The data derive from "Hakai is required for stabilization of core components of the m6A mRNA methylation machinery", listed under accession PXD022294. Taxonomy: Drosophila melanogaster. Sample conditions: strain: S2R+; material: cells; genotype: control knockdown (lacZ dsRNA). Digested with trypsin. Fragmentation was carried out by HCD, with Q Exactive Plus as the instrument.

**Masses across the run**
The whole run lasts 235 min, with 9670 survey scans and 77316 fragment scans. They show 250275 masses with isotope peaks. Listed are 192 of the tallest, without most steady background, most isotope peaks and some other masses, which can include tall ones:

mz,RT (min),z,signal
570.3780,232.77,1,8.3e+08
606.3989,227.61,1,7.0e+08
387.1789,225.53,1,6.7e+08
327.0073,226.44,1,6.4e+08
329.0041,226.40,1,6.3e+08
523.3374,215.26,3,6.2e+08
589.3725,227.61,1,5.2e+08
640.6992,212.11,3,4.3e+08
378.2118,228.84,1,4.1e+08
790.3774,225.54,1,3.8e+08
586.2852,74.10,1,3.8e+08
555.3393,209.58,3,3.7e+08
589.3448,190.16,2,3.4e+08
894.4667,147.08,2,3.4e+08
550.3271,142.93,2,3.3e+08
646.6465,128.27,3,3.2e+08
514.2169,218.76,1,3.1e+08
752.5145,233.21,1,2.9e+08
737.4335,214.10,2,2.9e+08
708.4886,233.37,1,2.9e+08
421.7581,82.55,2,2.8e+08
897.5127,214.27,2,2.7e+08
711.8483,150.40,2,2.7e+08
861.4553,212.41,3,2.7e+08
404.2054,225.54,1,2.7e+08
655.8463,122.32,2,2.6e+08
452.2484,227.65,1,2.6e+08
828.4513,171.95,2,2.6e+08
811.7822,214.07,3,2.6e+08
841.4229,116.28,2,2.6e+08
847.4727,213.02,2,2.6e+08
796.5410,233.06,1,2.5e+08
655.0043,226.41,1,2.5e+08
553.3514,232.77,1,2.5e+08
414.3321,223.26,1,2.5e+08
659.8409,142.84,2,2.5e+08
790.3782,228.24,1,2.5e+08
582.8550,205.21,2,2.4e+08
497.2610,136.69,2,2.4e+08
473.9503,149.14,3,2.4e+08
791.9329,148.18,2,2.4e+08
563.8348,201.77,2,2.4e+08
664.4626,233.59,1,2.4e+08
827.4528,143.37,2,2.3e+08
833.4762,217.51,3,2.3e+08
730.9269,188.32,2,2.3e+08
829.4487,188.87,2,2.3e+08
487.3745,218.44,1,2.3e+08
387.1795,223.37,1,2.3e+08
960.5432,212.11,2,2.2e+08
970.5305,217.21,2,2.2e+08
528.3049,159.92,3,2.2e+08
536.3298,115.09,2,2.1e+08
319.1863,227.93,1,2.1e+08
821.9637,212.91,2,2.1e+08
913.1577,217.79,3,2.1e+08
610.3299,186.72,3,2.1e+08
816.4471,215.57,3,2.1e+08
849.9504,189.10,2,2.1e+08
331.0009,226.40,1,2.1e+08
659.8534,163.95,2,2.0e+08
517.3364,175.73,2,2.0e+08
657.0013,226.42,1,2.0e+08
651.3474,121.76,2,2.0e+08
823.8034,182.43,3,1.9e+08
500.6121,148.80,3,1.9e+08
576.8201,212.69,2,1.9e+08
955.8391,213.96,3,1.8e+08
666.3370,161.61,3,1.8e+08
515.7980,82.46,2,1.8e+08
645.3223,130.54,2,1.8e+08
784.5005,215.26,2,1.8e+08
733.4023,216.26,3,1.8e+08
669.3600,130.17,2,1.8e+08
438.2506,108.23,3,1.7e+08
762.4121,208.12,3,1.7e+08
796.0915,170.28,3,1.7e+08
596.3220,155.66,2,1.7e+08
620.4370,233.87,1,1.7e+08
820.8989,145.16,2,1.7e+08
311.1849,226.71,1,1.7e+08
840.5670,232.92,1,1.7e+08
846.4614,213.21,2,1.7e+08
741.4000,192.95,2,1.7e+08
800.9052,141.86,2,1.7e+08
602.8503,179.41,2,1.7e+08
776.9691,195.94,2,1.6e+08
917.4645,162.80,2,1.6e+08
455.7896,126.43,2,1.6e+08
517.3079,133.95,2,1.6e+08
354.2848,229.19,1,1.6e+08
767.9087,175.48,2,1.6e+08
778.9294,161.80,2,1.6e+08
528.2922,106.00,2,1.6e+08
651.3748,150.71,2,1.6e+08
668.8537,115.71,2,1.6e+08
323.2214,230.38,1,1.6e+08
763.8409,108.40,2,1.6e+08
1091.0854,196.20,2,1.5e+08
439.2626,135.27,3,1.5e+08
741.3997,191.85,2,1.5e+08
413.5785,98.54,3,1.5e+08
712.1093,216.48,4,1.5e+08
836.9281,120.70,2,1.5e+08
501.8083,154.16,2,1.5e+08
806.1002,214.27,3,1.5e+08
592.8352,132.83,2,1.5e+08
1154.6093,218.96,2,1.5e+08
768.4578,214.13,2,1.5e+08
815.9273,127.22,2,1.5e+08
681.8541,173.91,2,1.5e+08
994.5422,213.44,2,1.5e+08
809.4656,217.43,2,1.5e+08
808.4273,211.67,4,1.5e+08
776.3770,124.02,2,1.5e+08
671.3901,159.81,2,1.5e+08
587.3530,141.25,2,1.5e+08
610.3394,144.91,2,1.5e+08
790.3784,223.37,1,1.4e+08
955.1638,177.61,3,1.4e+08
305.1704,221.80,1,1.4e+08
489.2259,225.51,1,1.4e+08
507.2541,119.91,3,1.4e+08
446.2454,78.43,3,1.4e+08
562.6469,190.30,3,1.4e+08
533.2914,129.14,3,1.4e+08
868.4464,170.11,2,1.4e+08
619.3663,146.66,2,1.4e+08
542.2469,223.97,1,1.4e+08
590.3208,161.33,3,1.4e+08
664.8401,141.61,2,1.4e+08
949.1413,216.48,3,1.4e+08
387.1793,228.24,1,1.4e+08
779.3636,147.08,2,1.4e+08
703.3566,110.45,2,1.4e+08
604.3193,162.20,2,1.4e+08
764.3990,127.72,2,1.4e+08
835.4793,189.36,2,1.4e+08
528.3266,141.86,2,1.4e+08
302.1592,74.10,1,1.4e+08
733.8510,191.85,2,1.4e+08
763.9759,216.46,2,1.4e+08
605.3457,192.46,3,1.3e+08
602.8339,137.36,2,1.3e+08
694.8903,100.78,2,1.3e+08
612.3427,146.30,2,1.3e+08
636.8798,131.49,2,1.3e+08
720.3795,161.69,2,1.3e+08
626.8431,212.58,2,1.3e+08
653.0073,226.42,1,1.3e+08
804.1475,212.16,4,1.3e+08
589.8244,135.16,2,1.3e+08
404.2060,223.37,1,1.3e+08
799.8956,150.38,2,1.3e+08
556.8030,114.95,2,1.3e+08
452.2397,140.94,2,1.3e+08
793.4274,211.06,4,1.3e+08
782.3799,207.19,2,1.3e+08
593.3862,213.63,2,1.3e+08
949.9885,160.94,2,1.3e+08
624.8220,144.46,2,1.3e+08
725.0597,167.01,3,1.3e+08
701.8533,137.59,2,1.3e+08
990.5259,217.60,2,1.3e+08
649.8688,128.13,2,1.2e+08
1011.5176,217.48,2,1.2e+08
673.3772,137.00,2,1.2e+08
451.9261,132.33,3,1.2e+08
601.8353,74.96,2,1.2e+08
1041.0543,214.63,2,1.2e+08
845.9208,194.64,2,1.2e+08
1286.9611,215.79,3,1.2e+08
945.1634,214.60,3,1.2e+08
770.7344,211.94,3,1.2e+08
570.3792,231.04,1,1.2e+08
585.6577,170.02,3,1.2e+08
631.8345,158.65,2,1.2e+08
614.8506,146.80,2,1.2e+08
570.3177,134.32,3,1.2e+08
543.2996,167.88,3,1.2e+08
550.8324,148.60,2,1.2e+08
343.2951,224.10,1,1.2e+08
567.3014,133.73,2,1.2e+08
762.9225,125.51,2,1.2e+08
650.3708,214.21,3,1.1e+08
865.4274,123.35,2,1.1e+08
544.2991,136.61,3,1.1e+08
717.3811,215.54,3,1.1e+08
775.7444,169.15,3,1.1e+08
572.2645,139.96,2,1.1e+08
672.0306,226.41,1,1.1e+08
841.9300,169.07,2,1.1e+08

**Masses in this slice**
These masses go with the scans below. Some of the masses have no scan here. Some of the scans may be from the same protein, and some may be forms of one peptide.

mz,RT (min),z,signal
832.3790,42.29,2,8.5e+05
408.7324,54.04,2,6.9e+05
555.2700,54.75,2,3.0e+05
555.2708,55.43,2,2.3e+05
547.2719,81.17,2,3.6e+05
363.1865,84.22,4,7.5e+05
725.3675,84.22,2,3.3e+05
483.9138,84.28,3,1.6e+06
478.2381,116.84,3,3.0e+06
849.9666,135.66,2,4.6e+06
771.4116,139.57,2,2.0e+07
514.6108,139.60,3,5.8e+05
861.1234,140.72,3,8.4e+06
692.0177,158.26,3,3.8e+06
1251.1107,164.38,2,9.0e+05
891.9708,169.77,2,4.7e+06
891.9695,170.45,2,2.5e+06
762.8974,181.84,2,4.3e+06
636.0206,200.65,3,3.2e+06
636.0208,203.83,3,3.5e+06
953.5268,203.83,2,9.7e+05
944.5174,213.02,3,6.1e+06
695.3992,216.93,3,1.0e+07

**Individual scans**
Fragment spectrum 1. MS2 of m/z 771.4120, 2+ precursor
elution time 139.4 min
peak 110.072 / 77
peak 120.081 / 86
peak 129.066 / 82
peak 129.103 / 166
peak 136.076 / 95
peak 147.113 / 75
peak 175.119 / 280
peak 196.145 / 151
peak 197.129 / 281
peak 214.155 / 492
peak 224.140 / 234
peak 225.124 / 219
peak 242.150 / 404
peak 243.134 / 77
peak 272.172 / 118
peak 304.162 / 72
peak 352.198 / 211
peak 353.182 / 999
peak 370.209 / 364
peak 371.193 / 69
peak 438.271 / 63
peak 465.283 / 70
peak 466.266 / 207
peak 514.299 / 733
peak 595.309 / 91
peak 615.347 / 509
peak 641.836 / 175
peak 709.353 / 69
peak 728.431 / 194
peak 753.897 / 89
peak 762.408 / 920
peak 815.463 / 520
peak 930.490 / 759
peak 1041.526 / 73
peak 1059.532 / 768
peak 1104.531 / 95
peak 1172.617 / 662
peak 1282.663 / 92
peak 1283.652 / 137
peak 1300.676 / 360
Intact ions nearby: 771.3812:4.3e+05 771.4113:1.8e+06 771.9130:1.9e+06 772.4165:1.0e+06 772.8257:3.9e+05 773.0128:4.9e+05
Ranking:
1. QLQLEDSITPIER, probability 99%
Fragment assignments:
| m/z | ion |
|---|---|
| 175.12 | y1+ |
| 214.16 | a2+ |
| 224.14 | b2-H2O+ |
| 225.12 | b2-NH3+ |
| 242.15 | b2+ |
| 243.13 | internal LE |
| 304.16 | y2+ |
| 352.20 | b3-H2O+ |
| 353.18 | b3-NH3+ |
| 370.21 | b3+ |
| 371.19 | internal QLE |
| 465.28 | b4-H2O+ |
| 466.27 | b4-NH3+ |
| 514.30 | y4+ |
| 595.31 | b5-NH3+ |
| 615.35 | y5+ |
| 641.84 | y11-H2O++ |
| 709.35 | b6-H2O+ |
| 728.43 | y6+ |
| 762.41 | p-H2O++ |
| 815.46 | y7+ |
| 930.49 | y8+ |
| 1041.53 | y9-H2O+ |
| 1059.53 | y9+ |
| 1172.62 | y10+ |
| 1282.66 | y11-H2O+ |
| 1283.65 | y11-NH3+ |
| 1300.68 | y11+ |

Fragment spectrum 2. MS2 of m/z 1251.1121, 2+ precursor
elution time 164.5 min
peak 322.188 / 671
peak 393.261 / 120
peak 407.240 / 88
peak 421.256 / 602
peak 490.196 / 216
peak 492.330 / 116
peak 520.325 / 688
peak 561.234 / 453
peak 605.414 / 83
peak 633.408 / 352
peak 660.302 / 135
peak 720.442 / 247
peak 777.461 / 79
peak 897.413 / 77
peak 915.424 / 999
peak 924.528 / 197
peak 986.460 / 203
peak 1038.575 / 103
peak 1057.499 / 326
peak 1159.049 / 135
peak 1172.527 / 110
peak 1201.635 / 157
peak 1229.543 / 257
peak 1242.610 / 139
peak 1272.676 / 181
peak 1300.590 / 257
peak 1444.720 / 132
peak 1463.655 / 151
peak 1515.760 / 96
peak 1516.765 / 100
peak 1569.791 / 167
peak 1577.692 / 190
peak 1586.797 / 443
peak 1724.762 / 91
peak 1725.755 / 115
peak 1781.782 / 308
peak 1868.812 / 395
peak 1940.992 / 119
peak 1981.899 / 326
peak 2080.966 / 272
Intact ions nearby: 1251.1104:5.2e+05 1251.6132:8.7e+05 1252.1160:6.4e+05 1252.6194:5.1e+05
Ranking:
1. IAHVVLSGFNYAGDAAPSAVAC(nem)DK, probability 99%
Fragment assignments:
| m/z | ion |
|---|---|
| 322.19 | b3+ |
| 393.26 | a4+ |
| 407.24 | internal AHVV |
| 421.26 | b4+ |
| 490.20 | y3+ |
| 492.33 | a5+ |
| 520.33 | b5+ |
| 561.23 | y4+ |
| 605.41 | a6+ |
| 633.41 | b6+ |
| 660.30 | y5+ |
| 720.44 | b7+ |
| 777.46 | b8+ |
| 897.41 | y8-H2O+ |
| 915.42 | y8+ |
| 924.53 | b9+ |
| 986.46 | y9+ |
| 1038.58 | b10+ |
| 1057.50 | y10+ |
| 1159.05 | y22++ |
| 1172.53 | y11+ |
| 1201.64 | b11+ |
| 1229.54 | y12+ |
| 1272.68 | b12+ |
| 1300.59 | y13+ |
| 1444.72 | b14+ |
| 1463.66 | y14+ |
| 1515.76 | b15+ |
| 1516.77 | b15+ 13C |
| 1577.69 | y15+ |
| 1586.80 | b16+ |
| 1724.76 | y16+ |
| 1725.76 | y16+ 13C |
| 1781.78 | y17+ |
| 1868.81 | y18+ |
| 1940.99 | b20+ |
| 1981.90 | y19+ |
| 2080.97 | y20+ |

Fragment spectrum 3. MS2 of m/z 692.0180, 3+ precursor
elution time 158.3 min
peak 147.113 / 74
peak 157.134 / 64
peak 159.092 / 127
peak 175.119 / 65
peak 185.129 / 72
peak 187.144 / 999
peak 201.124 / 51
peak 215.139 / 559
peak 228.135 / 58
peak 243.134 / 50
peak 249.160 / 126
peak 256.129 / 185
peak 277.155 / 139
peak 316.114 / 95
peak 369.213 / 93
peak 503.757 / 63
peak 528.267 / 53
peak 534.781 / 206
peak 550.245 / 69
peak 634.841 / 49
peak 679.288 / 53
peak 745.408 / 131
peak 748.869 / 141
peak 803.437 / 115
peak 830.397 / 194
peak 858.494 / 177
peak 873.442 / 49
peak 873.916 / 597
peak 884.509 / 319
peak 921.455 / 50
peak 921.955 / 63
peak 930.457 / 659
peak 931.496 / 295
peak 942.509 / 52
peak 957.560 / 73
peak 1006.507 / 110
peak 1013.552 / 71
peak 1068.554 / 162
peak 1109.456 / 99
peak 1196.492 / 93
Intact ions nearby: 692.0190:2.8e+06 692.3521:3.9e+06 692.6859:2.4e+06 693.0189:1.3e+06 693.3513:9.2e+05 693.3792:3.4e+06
Ranking:
1. TLLSYC(nem)SLHGASGGGLASVR, probability 90%
Fragment assignments:
| m/z | ion |
|---|---|
| 157.13 | internal LA-CO |
| 175.12 | y1+ |
| 185.13 | internal LA |
| 187.14 | a2+ |
| 201.12 | internal LS |
| 215.14 | b2+ |
| 228.14 | internal GGL |
| 534.78 | y12++ |
| 634.84 | y14++ |
| 748.87 | y15++ |
| 803.44 | y9+ |
| 830.40 | y16++ |
| 873.92 | y17++ |
| 921.46 | y18-H2O++ |
| 921.96 | y18-H2O++ 13C |
| 930.46 | y18++ |
| 931.50 | y11+ |
| 1068.55 | y12+ |

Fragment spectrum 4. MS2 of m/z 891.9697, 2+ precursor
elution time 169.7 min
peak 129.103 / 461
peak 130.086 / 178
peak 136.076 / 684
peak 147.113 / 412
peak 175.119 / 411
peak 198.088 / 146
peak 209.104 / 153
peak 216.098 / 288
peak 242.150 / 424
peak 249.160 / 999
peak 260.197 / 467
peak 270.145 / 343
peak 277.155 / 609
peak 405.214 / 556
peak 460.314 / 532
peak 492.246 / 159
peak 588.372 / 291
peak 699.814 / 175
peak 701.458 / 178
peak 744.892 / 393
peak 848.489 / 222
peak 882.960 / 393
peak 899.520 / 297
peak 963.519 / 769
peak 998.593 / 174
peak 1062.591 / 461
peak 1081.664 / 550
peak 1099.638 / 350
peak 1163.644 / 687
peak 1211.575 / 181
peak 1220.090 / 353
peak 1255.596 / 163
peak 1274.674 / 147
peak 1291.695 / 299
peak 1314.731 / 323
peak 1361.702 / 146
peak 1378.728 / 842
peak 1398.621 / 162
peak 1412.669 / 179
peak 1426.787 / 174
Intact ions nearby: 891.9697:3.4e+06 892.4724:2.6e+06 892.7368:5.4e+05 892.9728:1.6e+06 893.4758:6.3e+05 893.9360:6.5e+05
Ranking:
1. YLQSQTVDM(ox)LQSIIK, probability 99%
Fragment assignments:
| m/z | ion |
|---|---|
| 129.10 | y1-H2O+ |
| 130.09 | y1-NH3+ |
| 136.08 | immonium Y |
| 147.11 | y1+ |
| 198.09 | internal QS-H2O |
| 216.10 | internal QS |
| 242.15 | internal LQ |
| 249.16 | a2+ |
| 260.20 | y2+ |
| 277.16 | b2+ |
| 405.21 | b3+ |
| 460.31 | y4+ |
| 492.25 | b4+ |
| 588.37 | y5+ |
| 701.46 | y6+ |
| 744.89 | y13-H2O++ |
| 848.49 | y7+ |
| 882.96 | p-H2O++ |
| 899.52 | y8-CH4SO+ |
| 963.52 | y8+ |
| 998.59 | y9-CH4SO+ |
| 1062.59 | y9+ |
| 1099.64 | y10-CH4SO+ |
| 1163.64 | y10+ |
| 1274.67 | y11-NH3+ |
| 1291.70 | y11+ |
| 1314.73 | y12-CH4SO+ |
| 1361.70 | y12-NH3+ |
| 1378.73 | y12+ |

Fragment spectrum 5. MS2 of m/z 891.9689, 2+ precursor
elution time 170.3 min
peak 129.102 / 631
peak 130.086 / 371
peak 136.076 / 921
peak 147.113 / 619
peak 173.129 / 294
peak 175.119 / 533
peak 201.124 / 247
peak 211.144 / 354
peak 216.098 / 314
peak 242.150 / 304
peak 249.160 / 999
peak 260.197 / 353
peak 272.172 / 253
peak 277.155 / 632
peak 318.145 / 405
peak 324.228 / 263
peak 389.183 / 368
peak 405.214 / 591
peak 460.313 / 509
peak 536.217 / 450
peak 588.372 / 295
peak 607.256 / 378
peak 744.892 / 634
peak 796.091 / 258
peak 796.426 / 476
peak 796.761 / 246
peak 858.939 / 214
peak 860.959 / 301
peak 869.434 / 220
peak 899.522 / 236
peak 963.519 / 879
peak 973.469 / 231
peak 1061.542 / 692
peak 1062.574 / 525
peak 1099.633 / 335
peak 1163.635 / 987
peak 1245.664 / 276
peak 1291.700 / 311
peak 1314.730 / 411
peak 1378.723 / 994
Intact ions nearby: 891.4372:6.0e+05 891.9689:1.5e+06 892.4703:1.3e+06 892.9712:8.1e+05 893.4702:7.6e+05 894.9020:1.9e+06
Same precursor as scan 4. The peaks in common include scan 4's y1+, y2+, y4+, y5+, y8+, y10+, y11+ and y12+.
Ranking:
1. YLQSQTVDM(ox)LQSIIK, probability 99%
Fragment assignments:
| m/z | ion |
|---|---|
| 129.10 | y1-H2O+ |
| 130.09 | y1-NH3+ |
| 136.08 | immonium Y |
| 147.11 | y1+ |
| 173.13 | internal TV-CO |
| 201.12 | internal TV |
| 216.10 | internal QS |
| 242.15 | internal LQ |
| 249.16 | a2+ |
| 260.20 | y2+ |
| 277.16 | b2+ |
| 389.18 | internal M(ox)LQ |
| 405.21 | b3+ |
| 460.31 | y4+ |
| 588.37 | y5+ |
| 744.89 | y13-H2O++ |
| 899.52 | y8-CH4SO+ |
| 963.52 | y8+ |
| 1099.63 | y10-CH4SO+ |
| 1163.64 | y10+ |
| 1291.70 | y11+ |
| 1314.73 | y12-CH4SO+ |
| 1378.72 | y12+ |

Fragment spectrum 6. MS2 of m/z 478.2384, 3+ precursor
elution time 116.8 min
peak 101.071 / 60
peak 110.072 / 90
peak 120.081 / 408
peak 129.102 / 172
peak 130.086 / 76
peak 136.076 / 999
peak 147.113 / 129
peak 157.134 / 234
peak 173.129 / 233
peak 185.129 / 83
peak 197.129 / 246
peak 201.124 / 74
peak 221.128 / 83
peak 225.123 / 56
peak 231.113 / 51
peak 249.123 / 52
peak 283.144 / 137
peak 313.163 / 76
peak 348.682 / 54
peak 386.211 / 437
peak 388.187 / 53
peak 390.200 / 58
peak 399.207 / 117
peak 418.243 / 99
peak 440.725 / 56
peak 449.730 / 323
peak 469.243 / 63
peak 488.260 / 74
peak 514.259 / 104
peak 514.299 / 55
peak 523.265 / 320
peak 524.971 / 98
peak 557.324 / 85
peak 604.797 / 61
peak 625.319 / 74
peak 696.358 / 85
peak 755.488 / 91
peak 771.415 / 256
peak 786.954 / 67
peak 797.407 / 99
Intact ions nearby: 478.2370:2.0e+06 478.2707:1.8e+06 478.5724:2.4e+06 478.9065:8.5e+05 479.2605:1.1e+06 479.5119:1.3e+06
Ranking:
1. (pyro)-QLYFTTAHGHFK, probability 99%
Fragment assignments:
| m/z | ion |
|---|---|
| 101.07 | immonium Q |
| 110.07 | immonium H |
| 120.08 | immonium F |
| 129.10 | y1-H2O+ |
| 130.09 | y1-NH3+ |
| 136.08 | immonium Y |
| 147.11 | y1+ |
| 197.13 | a2+ |
| 221.13 | internal FT-CO |
| 225.12 | b2+ |
| 231.11 | internal FT-H2O |
| 249.12 | internal FT |
| 313.16 | y5++ |
| 348.68 | y6++ |
| 388.19 | b3+ |
| 390.20 | y7-H2O++ |
| 399.21 | y7++ |
| 440.73 | y8-H2O++ |
| 449.73 | y8++ |
| 488.26 | y4+ |
| 514.26 | y9-H2O++ |
| 523.27 | y9++ |
| 604.80 | y10++ |
| 625.32 | y5+ |
| 696.36 | y6+ |
| 797.41 | y7+ |

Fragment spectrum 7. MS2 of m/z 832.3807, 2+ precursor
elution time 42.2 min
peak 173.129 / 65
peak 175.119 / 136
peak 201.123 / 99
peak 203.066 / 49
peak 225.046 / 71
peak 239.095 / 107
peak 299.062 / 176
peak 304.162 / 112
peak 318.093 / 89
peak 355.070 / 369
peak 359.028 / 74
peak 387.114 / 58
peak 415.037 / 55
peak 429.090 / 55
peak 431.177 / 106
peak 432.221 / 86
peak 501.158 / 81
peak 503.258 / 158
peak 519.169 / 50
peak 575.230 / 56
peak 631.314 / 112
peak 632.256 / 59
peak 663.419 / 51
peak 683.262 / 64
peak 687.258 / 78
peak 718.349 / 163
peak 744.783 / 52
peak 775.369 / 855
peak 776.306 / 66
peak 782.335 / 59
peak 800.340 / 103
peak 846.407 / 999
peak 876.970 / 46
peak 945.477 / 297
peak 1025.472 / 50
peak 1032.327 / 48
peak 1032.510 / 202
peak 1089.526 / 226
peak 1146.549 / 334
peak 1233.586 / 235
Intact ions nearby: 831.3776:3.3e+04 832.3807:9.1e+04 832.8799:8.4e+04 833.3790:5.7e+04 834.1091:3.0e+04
Ranking:
1. ISDDSGGSVAGSQAQER, probability 99%
Fragment assignments:
| m/z | ion |
|---|---|
| 173.13 | a2+ |
| 175.12 | y1+ |
| 201.12 | b2+ |
| 203.07 | internal SD |
| 304.16 | y2+ |
| 318.09 | internal SDD |
| 431.18 | b4+ |
| 432.22 | y3+ |
| 503.26 | y4+ |
| 575.23 | b6+ |
| 631.31 | y5+ |
| 632.26 | b7+ |
| 718.35 | y6+ |
| 775.37 | y7+ |
| 800.34 | b9-H2O+ |
| 846.41 | y8+ |
| 945.48 | y9+ |
| 1032.51 | y10+ |
| 1089.53 | y11+ |
| 1146.55 | y12+ |
| 1233.59 | y13+ |

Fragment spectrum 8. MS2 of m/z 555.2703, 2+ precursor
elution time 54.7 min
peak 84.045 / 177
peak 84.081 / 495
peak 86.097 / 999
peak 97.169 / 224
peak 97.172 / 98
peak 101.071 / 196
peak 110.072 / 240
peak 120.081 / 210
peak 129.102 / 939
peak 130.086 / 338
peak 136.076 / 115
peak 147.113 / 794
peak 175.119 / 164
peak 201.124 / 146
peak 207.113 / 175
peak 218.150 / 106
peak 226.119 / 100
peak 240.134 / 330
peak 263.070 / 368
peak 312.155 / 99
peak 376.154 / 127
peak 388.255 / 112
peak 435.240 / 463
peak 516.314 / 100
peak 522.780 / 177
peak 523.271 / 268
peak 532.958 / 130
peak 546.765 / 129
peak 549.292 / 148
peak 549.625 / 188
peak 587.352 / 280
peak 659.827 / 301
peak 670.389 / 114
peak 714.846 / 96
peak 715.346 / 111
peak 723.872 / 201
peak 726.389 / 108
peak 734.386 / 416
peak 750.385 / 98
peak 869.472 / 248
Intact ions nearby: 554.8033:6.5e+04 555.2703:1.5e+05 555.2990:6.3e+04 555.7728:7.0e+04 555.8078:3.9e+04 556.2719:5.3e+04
Ranking:
1. M(ox)DIM(ox)AQQLK, probability 99%
Fragment assignments:
| m/z | ion |
|---|---|
| 84.05 | immonium Q-NH3 |
| 84.08 | immonium K-NH3 |
| 86.10 | immonium L/I |
| 101.07 | immonium Q |
| 129.10 | y1-H2O+ |
| 130.09 | y1-NH3+ |
| 147.11 | y1+ |
| 263.07 | b2+ |
| 312.16 | b3-CH4SO+ |
| 376.15 | b3+ |
| 388.26 | y3+ |
| 516.31 | y4+ |
| 523.27 | p-CH4SO++ |
| 587.35 | y5+ |
| 670.39 | y6-CH4SO+ |
| 734.39 | y6+ |

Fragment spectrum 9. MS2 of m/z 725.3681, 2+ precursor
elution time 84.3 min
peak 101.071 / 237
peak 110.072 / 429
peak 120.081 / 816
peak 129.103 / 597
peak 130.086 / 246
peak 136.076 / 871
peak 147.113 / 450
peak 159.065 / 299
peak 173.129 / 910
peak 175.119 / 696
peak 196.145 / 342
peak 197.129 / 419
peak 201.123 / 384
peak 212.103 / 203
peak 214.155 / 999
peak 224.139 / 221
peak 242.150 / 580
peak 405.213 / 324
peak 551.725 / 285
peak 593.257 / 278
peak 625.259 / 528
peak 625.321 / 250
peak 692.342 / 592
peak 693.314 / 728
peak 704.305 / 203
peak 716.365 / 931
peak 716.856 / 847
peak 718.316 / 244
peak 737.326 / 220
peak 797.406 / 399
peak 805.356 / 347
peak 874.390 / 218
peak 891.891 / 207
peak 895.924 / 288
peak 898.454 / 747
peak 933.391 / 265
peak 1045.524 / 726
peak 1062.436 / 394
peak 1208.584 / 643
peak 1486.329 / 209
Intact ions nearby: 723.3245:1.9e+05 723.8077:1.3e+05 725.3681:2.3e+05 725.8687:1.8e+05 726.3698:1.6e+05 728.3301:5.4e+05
Relative to scan 6, this peptide measures about 17.03 Da heavier. Shared peaks include scan 6's y1+, y5+ and y7+. Shifted by that mass: scan 6's b2+ to 242.15, b3+ to 405.21.
Ranking:
1. QLYFTTAHGHFK, probability 99%
Fragment assignments:
| m/z | ion |
|---|---|
| 101.07 | a1+ |
| 110.07 | immonium H |
| 120.08 | immonium F |
| 129.10 | y1-H2O+ |
| 130.09 | y1-NH3+ |
| 136.08 | immonium Y |
| 147.11 | y1+ |
| 214.16 | a2+ |
| 224.14 | b2-H2O+ |
| 242.15 | b2+ |
| 405.21 | b3+ |
| 625.32 | y5+ |
| 716.37 | p-H2O++ |
| 716.86 | p-NH3++ |
| 797.41 | y7+ |
| 898.45 | y8+ |
| 1045.52 | y9+ |
| 1208.58 | y10+ |

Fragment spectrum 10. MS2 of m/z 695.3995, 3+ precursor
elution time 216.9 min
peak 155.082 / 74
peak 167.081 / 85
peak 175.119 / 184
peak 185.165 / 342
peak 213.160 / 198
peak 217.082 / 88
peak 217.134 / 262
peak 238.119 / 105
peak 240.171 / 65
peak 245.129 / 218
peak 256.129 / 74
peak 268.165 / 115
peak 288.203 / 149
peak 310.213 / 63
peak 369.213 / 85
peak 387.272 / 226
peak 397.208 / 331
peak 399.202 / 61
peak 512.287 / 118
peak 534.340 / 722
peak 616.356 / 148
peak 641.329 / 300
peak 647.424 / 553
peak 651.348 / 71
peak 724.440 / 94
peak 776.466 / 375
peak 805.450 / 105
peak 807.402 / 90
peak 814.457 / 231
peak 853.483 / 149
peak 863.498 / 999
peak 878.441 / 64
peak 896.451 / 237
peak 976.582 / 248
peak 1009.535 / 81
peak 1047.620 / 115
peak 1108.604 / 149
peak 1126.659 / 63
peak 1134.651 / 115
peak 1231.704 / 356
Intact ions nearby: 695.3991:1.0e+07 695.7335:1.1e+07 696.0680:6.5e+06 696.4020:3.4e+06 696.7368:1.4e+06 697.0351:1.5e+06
Ranking:
1. VLPFPGIEPSALSEIFVLR, probability 99%
Fragment assignments:
| m/z | ion |
|---|---|
| 155.08 | internal PG |
| 175.12 | y1+ |
| 185.17 | a2+ |
| 213.16 | b2+ |
| 217.08 | internal SE |
| 217.13 | internal PF-CO |
| 238.12 | internal PSA-H2O |
| 245.13 | internal PF |
| 256.13 | internal PSA |
| 268.17 | internal PGI |
| 288.20 | y2+ |
| 310.21 | b3+ |
| 369.21 | internal PSAL |
| 387.27 | y3+ |
| 397.21 | internal PGIE |
| 399.20 | internal PFPG |
| 512.29 | internal PFPGI |
| 534.34 | y4+ |
| 616.36 | y11++ |
| 641.33 | internal PFPGIE |
| 647.42 | y5+ |
| 724.44 | b7+ |
| 776.47 | y6+ |
| 805.45 | y15-H2O++ |
| 814.46 | y15++ |
| 853.48 | b8+ |
| 863.50 | y7+ |
| 976.58 | y8+ |
| 1047.62 | y9+ |
| 1108.60 | b11+ |
| 1134.65 | y10+ |
| 1231.70 | y11+ |

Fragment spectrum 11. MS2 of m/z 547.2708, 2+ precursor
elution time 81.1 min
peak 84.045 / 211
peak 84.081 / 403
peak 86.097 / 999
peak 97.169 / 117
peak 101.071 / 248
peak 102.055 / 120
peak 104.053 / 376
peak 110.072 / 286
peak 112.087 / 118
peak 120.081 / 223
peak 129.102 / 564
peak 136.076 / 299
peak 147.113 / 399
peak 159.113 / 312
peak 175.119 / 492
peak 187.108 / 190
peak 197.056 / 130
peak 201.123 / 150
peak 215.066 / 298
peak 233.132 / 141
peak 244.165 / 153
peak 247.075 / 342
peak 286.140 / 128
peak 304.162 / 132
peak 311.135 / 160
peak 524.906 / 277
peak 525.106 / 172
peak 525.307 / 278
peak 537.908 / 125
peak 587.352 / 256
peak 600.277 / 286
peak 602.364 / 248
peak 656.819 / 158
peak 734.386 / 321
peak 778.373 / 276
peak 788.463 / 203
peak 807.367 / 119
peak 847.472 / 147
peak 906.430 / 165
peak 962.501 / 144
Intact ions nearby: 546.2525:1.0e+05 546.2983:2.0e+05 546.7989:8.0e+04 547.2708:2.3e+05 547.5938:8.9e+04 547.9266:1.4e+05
Against scan 8, the neutral mass is about 16.00 Da lighter. The peaks in common include scan 8's y1+, y5+ and y6+. Moved by the same mass: scan 8's b2+ to 247.08.
Ranking:
1. MDIM(ox)AQQLK, probability 99%
Fragment assignments:
| m/z | ion |
|---|---|
| 84.05 | immonium Q-NH3 |
| 84.08 | immonium K-NH3 |
| 86.10 | immonium L/I |
| 101.07 | immonium Q |
| 104.05 | immonium M |
| 129.10 | y1-H2O+ |
| 147.11 | y1+ |
| 247.08 | b2+ |
| 587.35 | y5+ |
| 734.39 | y6+ |
| 847.47 | y7+ |
| 962.50 | y8+ |

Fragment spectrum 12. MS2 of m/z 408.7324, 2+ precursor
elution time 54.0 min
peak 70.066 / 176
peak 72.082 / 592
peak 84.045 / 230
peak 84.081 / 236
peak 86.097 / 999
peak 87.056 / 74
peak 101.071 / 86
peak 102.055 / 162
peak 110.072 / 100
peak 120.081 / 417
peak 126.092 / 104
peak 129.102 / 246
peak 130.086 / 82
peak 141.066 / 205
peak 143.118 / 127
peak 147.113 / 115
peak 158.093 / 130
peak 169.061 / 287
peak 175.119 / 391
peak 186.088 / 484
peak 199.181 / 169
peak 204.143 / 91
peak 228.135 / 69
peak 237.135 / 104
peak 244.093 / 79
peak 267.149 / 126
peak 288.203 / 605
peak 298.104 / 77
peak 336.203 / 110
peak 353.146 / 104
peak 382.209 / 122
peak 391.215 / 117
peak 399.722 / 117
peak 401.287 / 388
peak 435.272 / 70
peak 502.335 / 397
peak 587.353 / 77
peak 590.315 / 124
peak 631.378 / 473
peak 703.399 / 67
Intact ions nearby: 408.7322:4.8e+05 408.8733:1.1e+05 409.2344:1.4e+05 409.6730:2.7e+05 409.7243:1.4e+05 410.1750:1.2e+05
Ranking:
1. ANETLLR, probability 99%
Fragment assignments:
| m/z | ion |
|---|---|
| 84.05 | immonium E-H2O |
| 86.10 | immonium L/I |
| 87.06 | immonium N |
| 102.06 | immonium E |
| 158.09 | a2+ |
| 169.06 | b2-NH3+ |
| 175.12 | y1+ |
| 186.09 | b2+ |
| 244.09 | internal NE |
| 288.20 | y2+ |
| 298.10 | b3-NH3+ |
| 401.29 | y3+ |
| 502.34 | y4+ |
| 631.38 | y5+ |

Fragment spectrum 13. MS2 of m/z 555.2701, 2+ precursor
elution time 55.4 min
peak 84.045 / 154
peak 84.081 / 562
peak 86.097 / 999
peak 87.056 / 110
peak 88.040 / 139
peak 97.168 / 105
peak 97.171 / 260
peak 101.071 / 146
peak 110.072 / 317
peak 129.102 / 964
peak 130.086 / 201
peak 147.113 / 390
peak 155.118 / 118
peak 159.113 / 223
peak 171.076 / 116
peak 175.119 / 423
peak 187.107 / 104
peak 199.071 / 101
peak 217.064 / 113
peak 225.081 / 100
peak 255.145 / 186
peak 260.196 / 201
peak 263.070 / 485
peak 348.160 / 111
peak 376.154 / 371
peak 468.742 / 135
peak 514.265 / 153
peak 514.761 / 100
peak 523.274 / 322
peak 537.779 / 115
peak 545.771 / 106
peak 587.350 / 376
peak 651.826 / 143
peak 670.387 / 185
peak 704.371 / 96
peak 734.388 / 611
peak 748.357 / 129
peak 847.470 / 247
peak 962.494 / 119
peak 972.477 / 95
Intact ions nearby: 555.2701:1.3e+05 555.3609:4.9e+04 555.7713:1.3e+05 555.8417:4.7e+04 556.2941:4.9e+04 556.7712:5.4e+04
The same precursor as scan 8. Recurring here: that scan's b2+, b3+, y1+, y5+ and y6+.
Ranking:
1. M(ox)DIM(ox)AQQLK, probability 99%
Fragment assignments:
| m/z | ion |
|---|---|
| 84.05 | immonium Q-NH3 |
| 84.08 | immonium K-NH3 |
| 86.10 | immonium L/I |
| 88.04 | immonium D |
| 101.07 | immonium Q |
| 129.10 | y1-H2O+ |
| 130.09 | y1-NH3+ |
| 147.11 | y1+ |
| 199.07 | b2-CH4SO+ |
| 260.20 | y2+ |
| 263.07 | b2+ |
| 348.16 | a3+ |
| 376.15 | b3+ |
| 523.27 | p-CH4SO++ |
| 587.35 | y5+ |
| 670.39 | y6-CH4SO+ |
| 734.39 | y6+ |
| 847.47 | y7+ |
| 962.49 | y8+ |

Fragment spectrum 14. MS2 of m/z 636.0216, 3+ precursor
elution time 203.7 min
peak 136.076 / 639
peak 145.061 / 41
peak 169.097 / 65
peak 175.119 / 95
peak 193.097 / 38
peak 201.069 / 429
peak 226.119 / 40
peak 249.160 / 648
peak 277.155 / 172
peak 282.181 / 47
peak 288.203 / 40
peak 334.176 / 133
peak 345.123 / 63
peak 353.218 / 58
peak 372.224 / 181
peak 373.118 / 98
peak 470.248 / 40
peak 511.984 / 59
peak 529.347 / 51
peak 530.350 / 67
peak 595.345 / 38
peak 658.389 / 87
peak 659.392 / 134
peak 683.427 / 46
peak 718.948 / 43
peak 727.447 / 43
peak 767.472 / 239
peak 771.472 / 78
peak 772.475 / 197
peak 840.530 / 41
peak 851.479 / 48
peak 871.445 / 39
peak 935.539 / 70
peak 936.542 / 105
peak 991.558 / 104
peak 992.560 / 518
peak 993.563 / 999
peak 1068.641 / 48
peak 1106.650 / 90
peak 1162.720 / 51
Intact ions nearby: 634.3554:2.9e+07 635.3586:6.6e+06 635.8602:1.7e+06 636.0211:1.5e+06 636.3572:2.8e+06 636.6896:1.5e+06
Ranking:
1. SGC(nem)PALALEVLNKLPQK, probability 90%
Fragment assignments:
| m/z | ion |
|---|---|
| 145.06 | b2+ |
| 345.12 | a3+ |
| 372.22 | y3+ |
| 373.12 | b3+ |
| 511.98 | y14+++ |
| 683.43 | y12++ |
| 718.95 | y13++ |
| 727.45 | y6+ |
| 767.47 | y14++ |
| 840.53 | y7+ |
| 1068.64 | y9+ |

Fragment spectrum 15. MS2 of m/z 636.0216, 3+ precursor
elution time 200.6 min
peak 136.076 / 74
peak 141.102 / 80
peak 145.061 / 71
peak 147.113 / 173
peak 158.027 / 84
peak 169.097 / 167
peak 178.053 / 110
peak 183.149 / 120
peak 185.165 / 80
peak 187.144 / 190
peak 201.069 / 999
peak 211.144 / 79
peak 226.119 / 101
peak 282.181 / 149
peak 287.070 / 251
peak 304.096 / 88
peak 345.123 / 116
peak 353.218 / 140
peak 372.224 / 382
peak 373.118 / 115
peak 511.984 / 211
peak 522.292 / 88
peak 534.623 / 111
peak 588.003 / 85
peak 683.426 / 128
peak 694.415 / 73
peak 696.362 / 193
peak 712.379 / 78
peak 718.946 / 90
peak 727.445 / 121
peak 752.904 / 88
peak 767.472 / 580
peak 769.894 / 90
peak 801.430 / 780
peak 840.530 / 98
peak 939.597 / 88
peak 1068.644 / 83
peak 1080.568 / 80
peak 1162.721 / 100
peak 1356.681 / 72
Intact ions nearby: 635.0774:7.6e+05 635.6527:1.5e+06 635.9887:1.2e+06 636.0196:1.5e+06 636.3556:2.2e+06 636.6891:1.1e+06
Same precursor as scan 14, but 3 min earlier. Shared peaks include scan 14's y3+, y6+, y7+, y9+, y12++, y13++, y14++ and y14+++.
Ranking:
1. SGC(nem)PALALEVLNKLPQK, probability 99%
Fragment assignments:
| m/z | ion |
|---|---|
| 145.06 | b2+ |
| 147.11 | y1+ |
| 282.18 | internal PAL |
| 345.12 | a3+ |
| 353.22 | internal PALA |
| 372.22 | y3+ |
| 373.12 | b3+ |
| 511.98 | y14+++ |
| 588.00 | y15+++ |
| 683.43 | y12++ |
| 718.95 | y13++ |
| 727.45 | y6+ |
| 767.47 | y14++ |
| 840.53 | y7+ |
| 939.60 | y8+ |
| 1068.64 | y9+ |

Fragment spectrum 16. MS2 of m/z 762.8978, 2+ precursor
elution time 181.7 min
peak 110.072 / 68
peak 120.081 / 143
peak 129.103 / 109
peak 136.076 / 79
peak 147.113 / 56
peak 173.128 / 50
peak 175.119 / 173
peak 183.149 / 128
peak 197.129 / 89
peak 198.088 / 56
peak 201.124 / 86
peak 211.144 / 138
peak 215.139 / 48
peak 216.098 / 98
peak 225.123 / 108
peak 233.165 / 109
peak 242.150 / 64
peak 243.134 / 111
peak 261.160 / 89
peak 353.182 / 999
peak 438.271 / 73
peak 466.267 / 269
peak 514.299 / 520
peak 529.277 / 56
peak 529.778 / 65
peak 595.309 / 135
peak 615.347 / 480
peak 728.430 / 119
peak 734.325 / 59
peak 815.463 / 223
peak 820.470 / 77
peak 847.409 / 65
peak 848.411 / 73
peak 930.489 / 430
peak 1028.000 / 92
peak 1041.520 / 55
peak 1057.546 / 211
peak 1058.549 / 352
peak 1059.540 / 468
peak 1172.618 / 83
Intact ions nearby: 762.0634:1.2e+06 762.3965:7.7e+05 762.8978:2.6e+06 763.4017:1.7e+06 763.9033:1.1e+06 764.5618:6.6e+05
Compared with scan 1, this peptide measures about 17.03 Da lighter. Recurring here: that scan's y1+, y4+, y5+, y6+, y7+, y8+, y9+ and y10+. Moved by the same mass: scan 1's b2+ to 225.12, b3+ to 353.18.
Ranking:
1. (pyro)-QLQLEDSITPIER, probability 99%
Fragment assignments:
| m/z | ion |
|---|---|
| 173.13 | internal SI-CO |
| 175.12 | y1+ |
| 183.15 | internal PI-CO |
| 197.13 | a2+ |
| 201.12 | internal SI |
| 211.14 | internal PI |
| 215.14 | internal IT |
| 225.12 | b2+ |
| 242.15 | internal LQ |
| 243.13 | internal LE |
| 353.18 | b3+ |
| 438.27 | a4+ |
| 466.27 | b4+ |
| 514.30 | y4+ |
| 595.31 | b5+ |
| 615.35 | y5+ |
| 728.43 | y6+ |
| 815.46 | y7+ |
| 930.49 | y8+ |
| 1041.52 | y9-H2O+ |
| 1059.54 | y9+ |
| 1172.62 | y10+ |

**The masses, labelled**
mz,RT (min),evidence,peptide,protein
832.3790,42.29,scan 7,ISDDSGGSVAGSQAQER,Rbcn-3A
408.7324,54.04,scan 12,ANETLLR,Rbcn-3A
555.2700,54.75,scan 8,M(ox)DIM(ox)AQQLK,Rbcn-3A
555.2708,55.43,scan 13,M(ox)DIM(ox)AQQLK,Rbcn-3A
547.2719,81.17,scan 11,MDIM(ox)AQQLK,Rbcn-3A
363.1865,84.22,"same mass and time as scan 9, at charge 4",QLYFTTAHGHFK,Rbcn-3A
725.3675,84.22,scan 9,QLYFTTAHGHFK,Rbcn-3A
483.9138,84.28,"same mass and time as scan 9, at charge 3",QLYFTTAHGHFK,Rbcn-3A
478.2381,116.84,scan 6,(pyro)-QLYFTTAHGHFK,Rbcn-3A
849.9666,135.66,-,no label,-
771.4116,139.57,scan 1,QLQLEDSITPIER,Rbcn-3A
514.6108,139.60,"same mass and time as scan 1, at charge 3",QLQLEDSITPIER,Rbcn-3A
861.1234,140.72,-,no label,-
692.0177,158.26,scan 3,TLLSYC(nem)SLHGASGGGLASVR,Rbcn-3A
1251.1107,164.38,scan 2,IAHVVLSGFNYAGDAAPSAVAC(nem)DK,Rbcn-3A
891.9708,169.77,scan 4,YLQSQTVDM(ox)LQSIIK,Rbcn-3A
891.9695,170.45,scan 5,YLQSQTVDM(ox)LQSIIK,Rbcn-3A
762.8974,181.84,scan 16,(pyro)-QLQLEDSITPIER,Rbcn-3A
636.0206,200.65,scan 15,SGC(nem)PALALEVLNKLPQK,Rbcn-3A
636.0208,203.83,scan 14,SGC(nem)PALALEVLNKLPQK,Rbcn-3A
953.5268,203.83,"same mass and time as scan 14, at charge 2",SGC(nem)PALALEVLNKLPQK,Rbcn-3A
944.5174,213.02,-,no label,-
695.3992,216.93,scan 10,VLPFPGIEPSALSEIFVLR,Rbcn-3A

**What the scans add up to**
- Scans 1, 2, 3, 4, 5, 6, 7, 8, 9, 10, 11, 12, 13, 14, 15 and 16: 10 peptides of Rabconnectin-3A (Rbcn-3A, Q9W425). These scans cover residues 2189-2271, 2360-2368, 2478-2504 and 2553-2586 of its 3426 residues.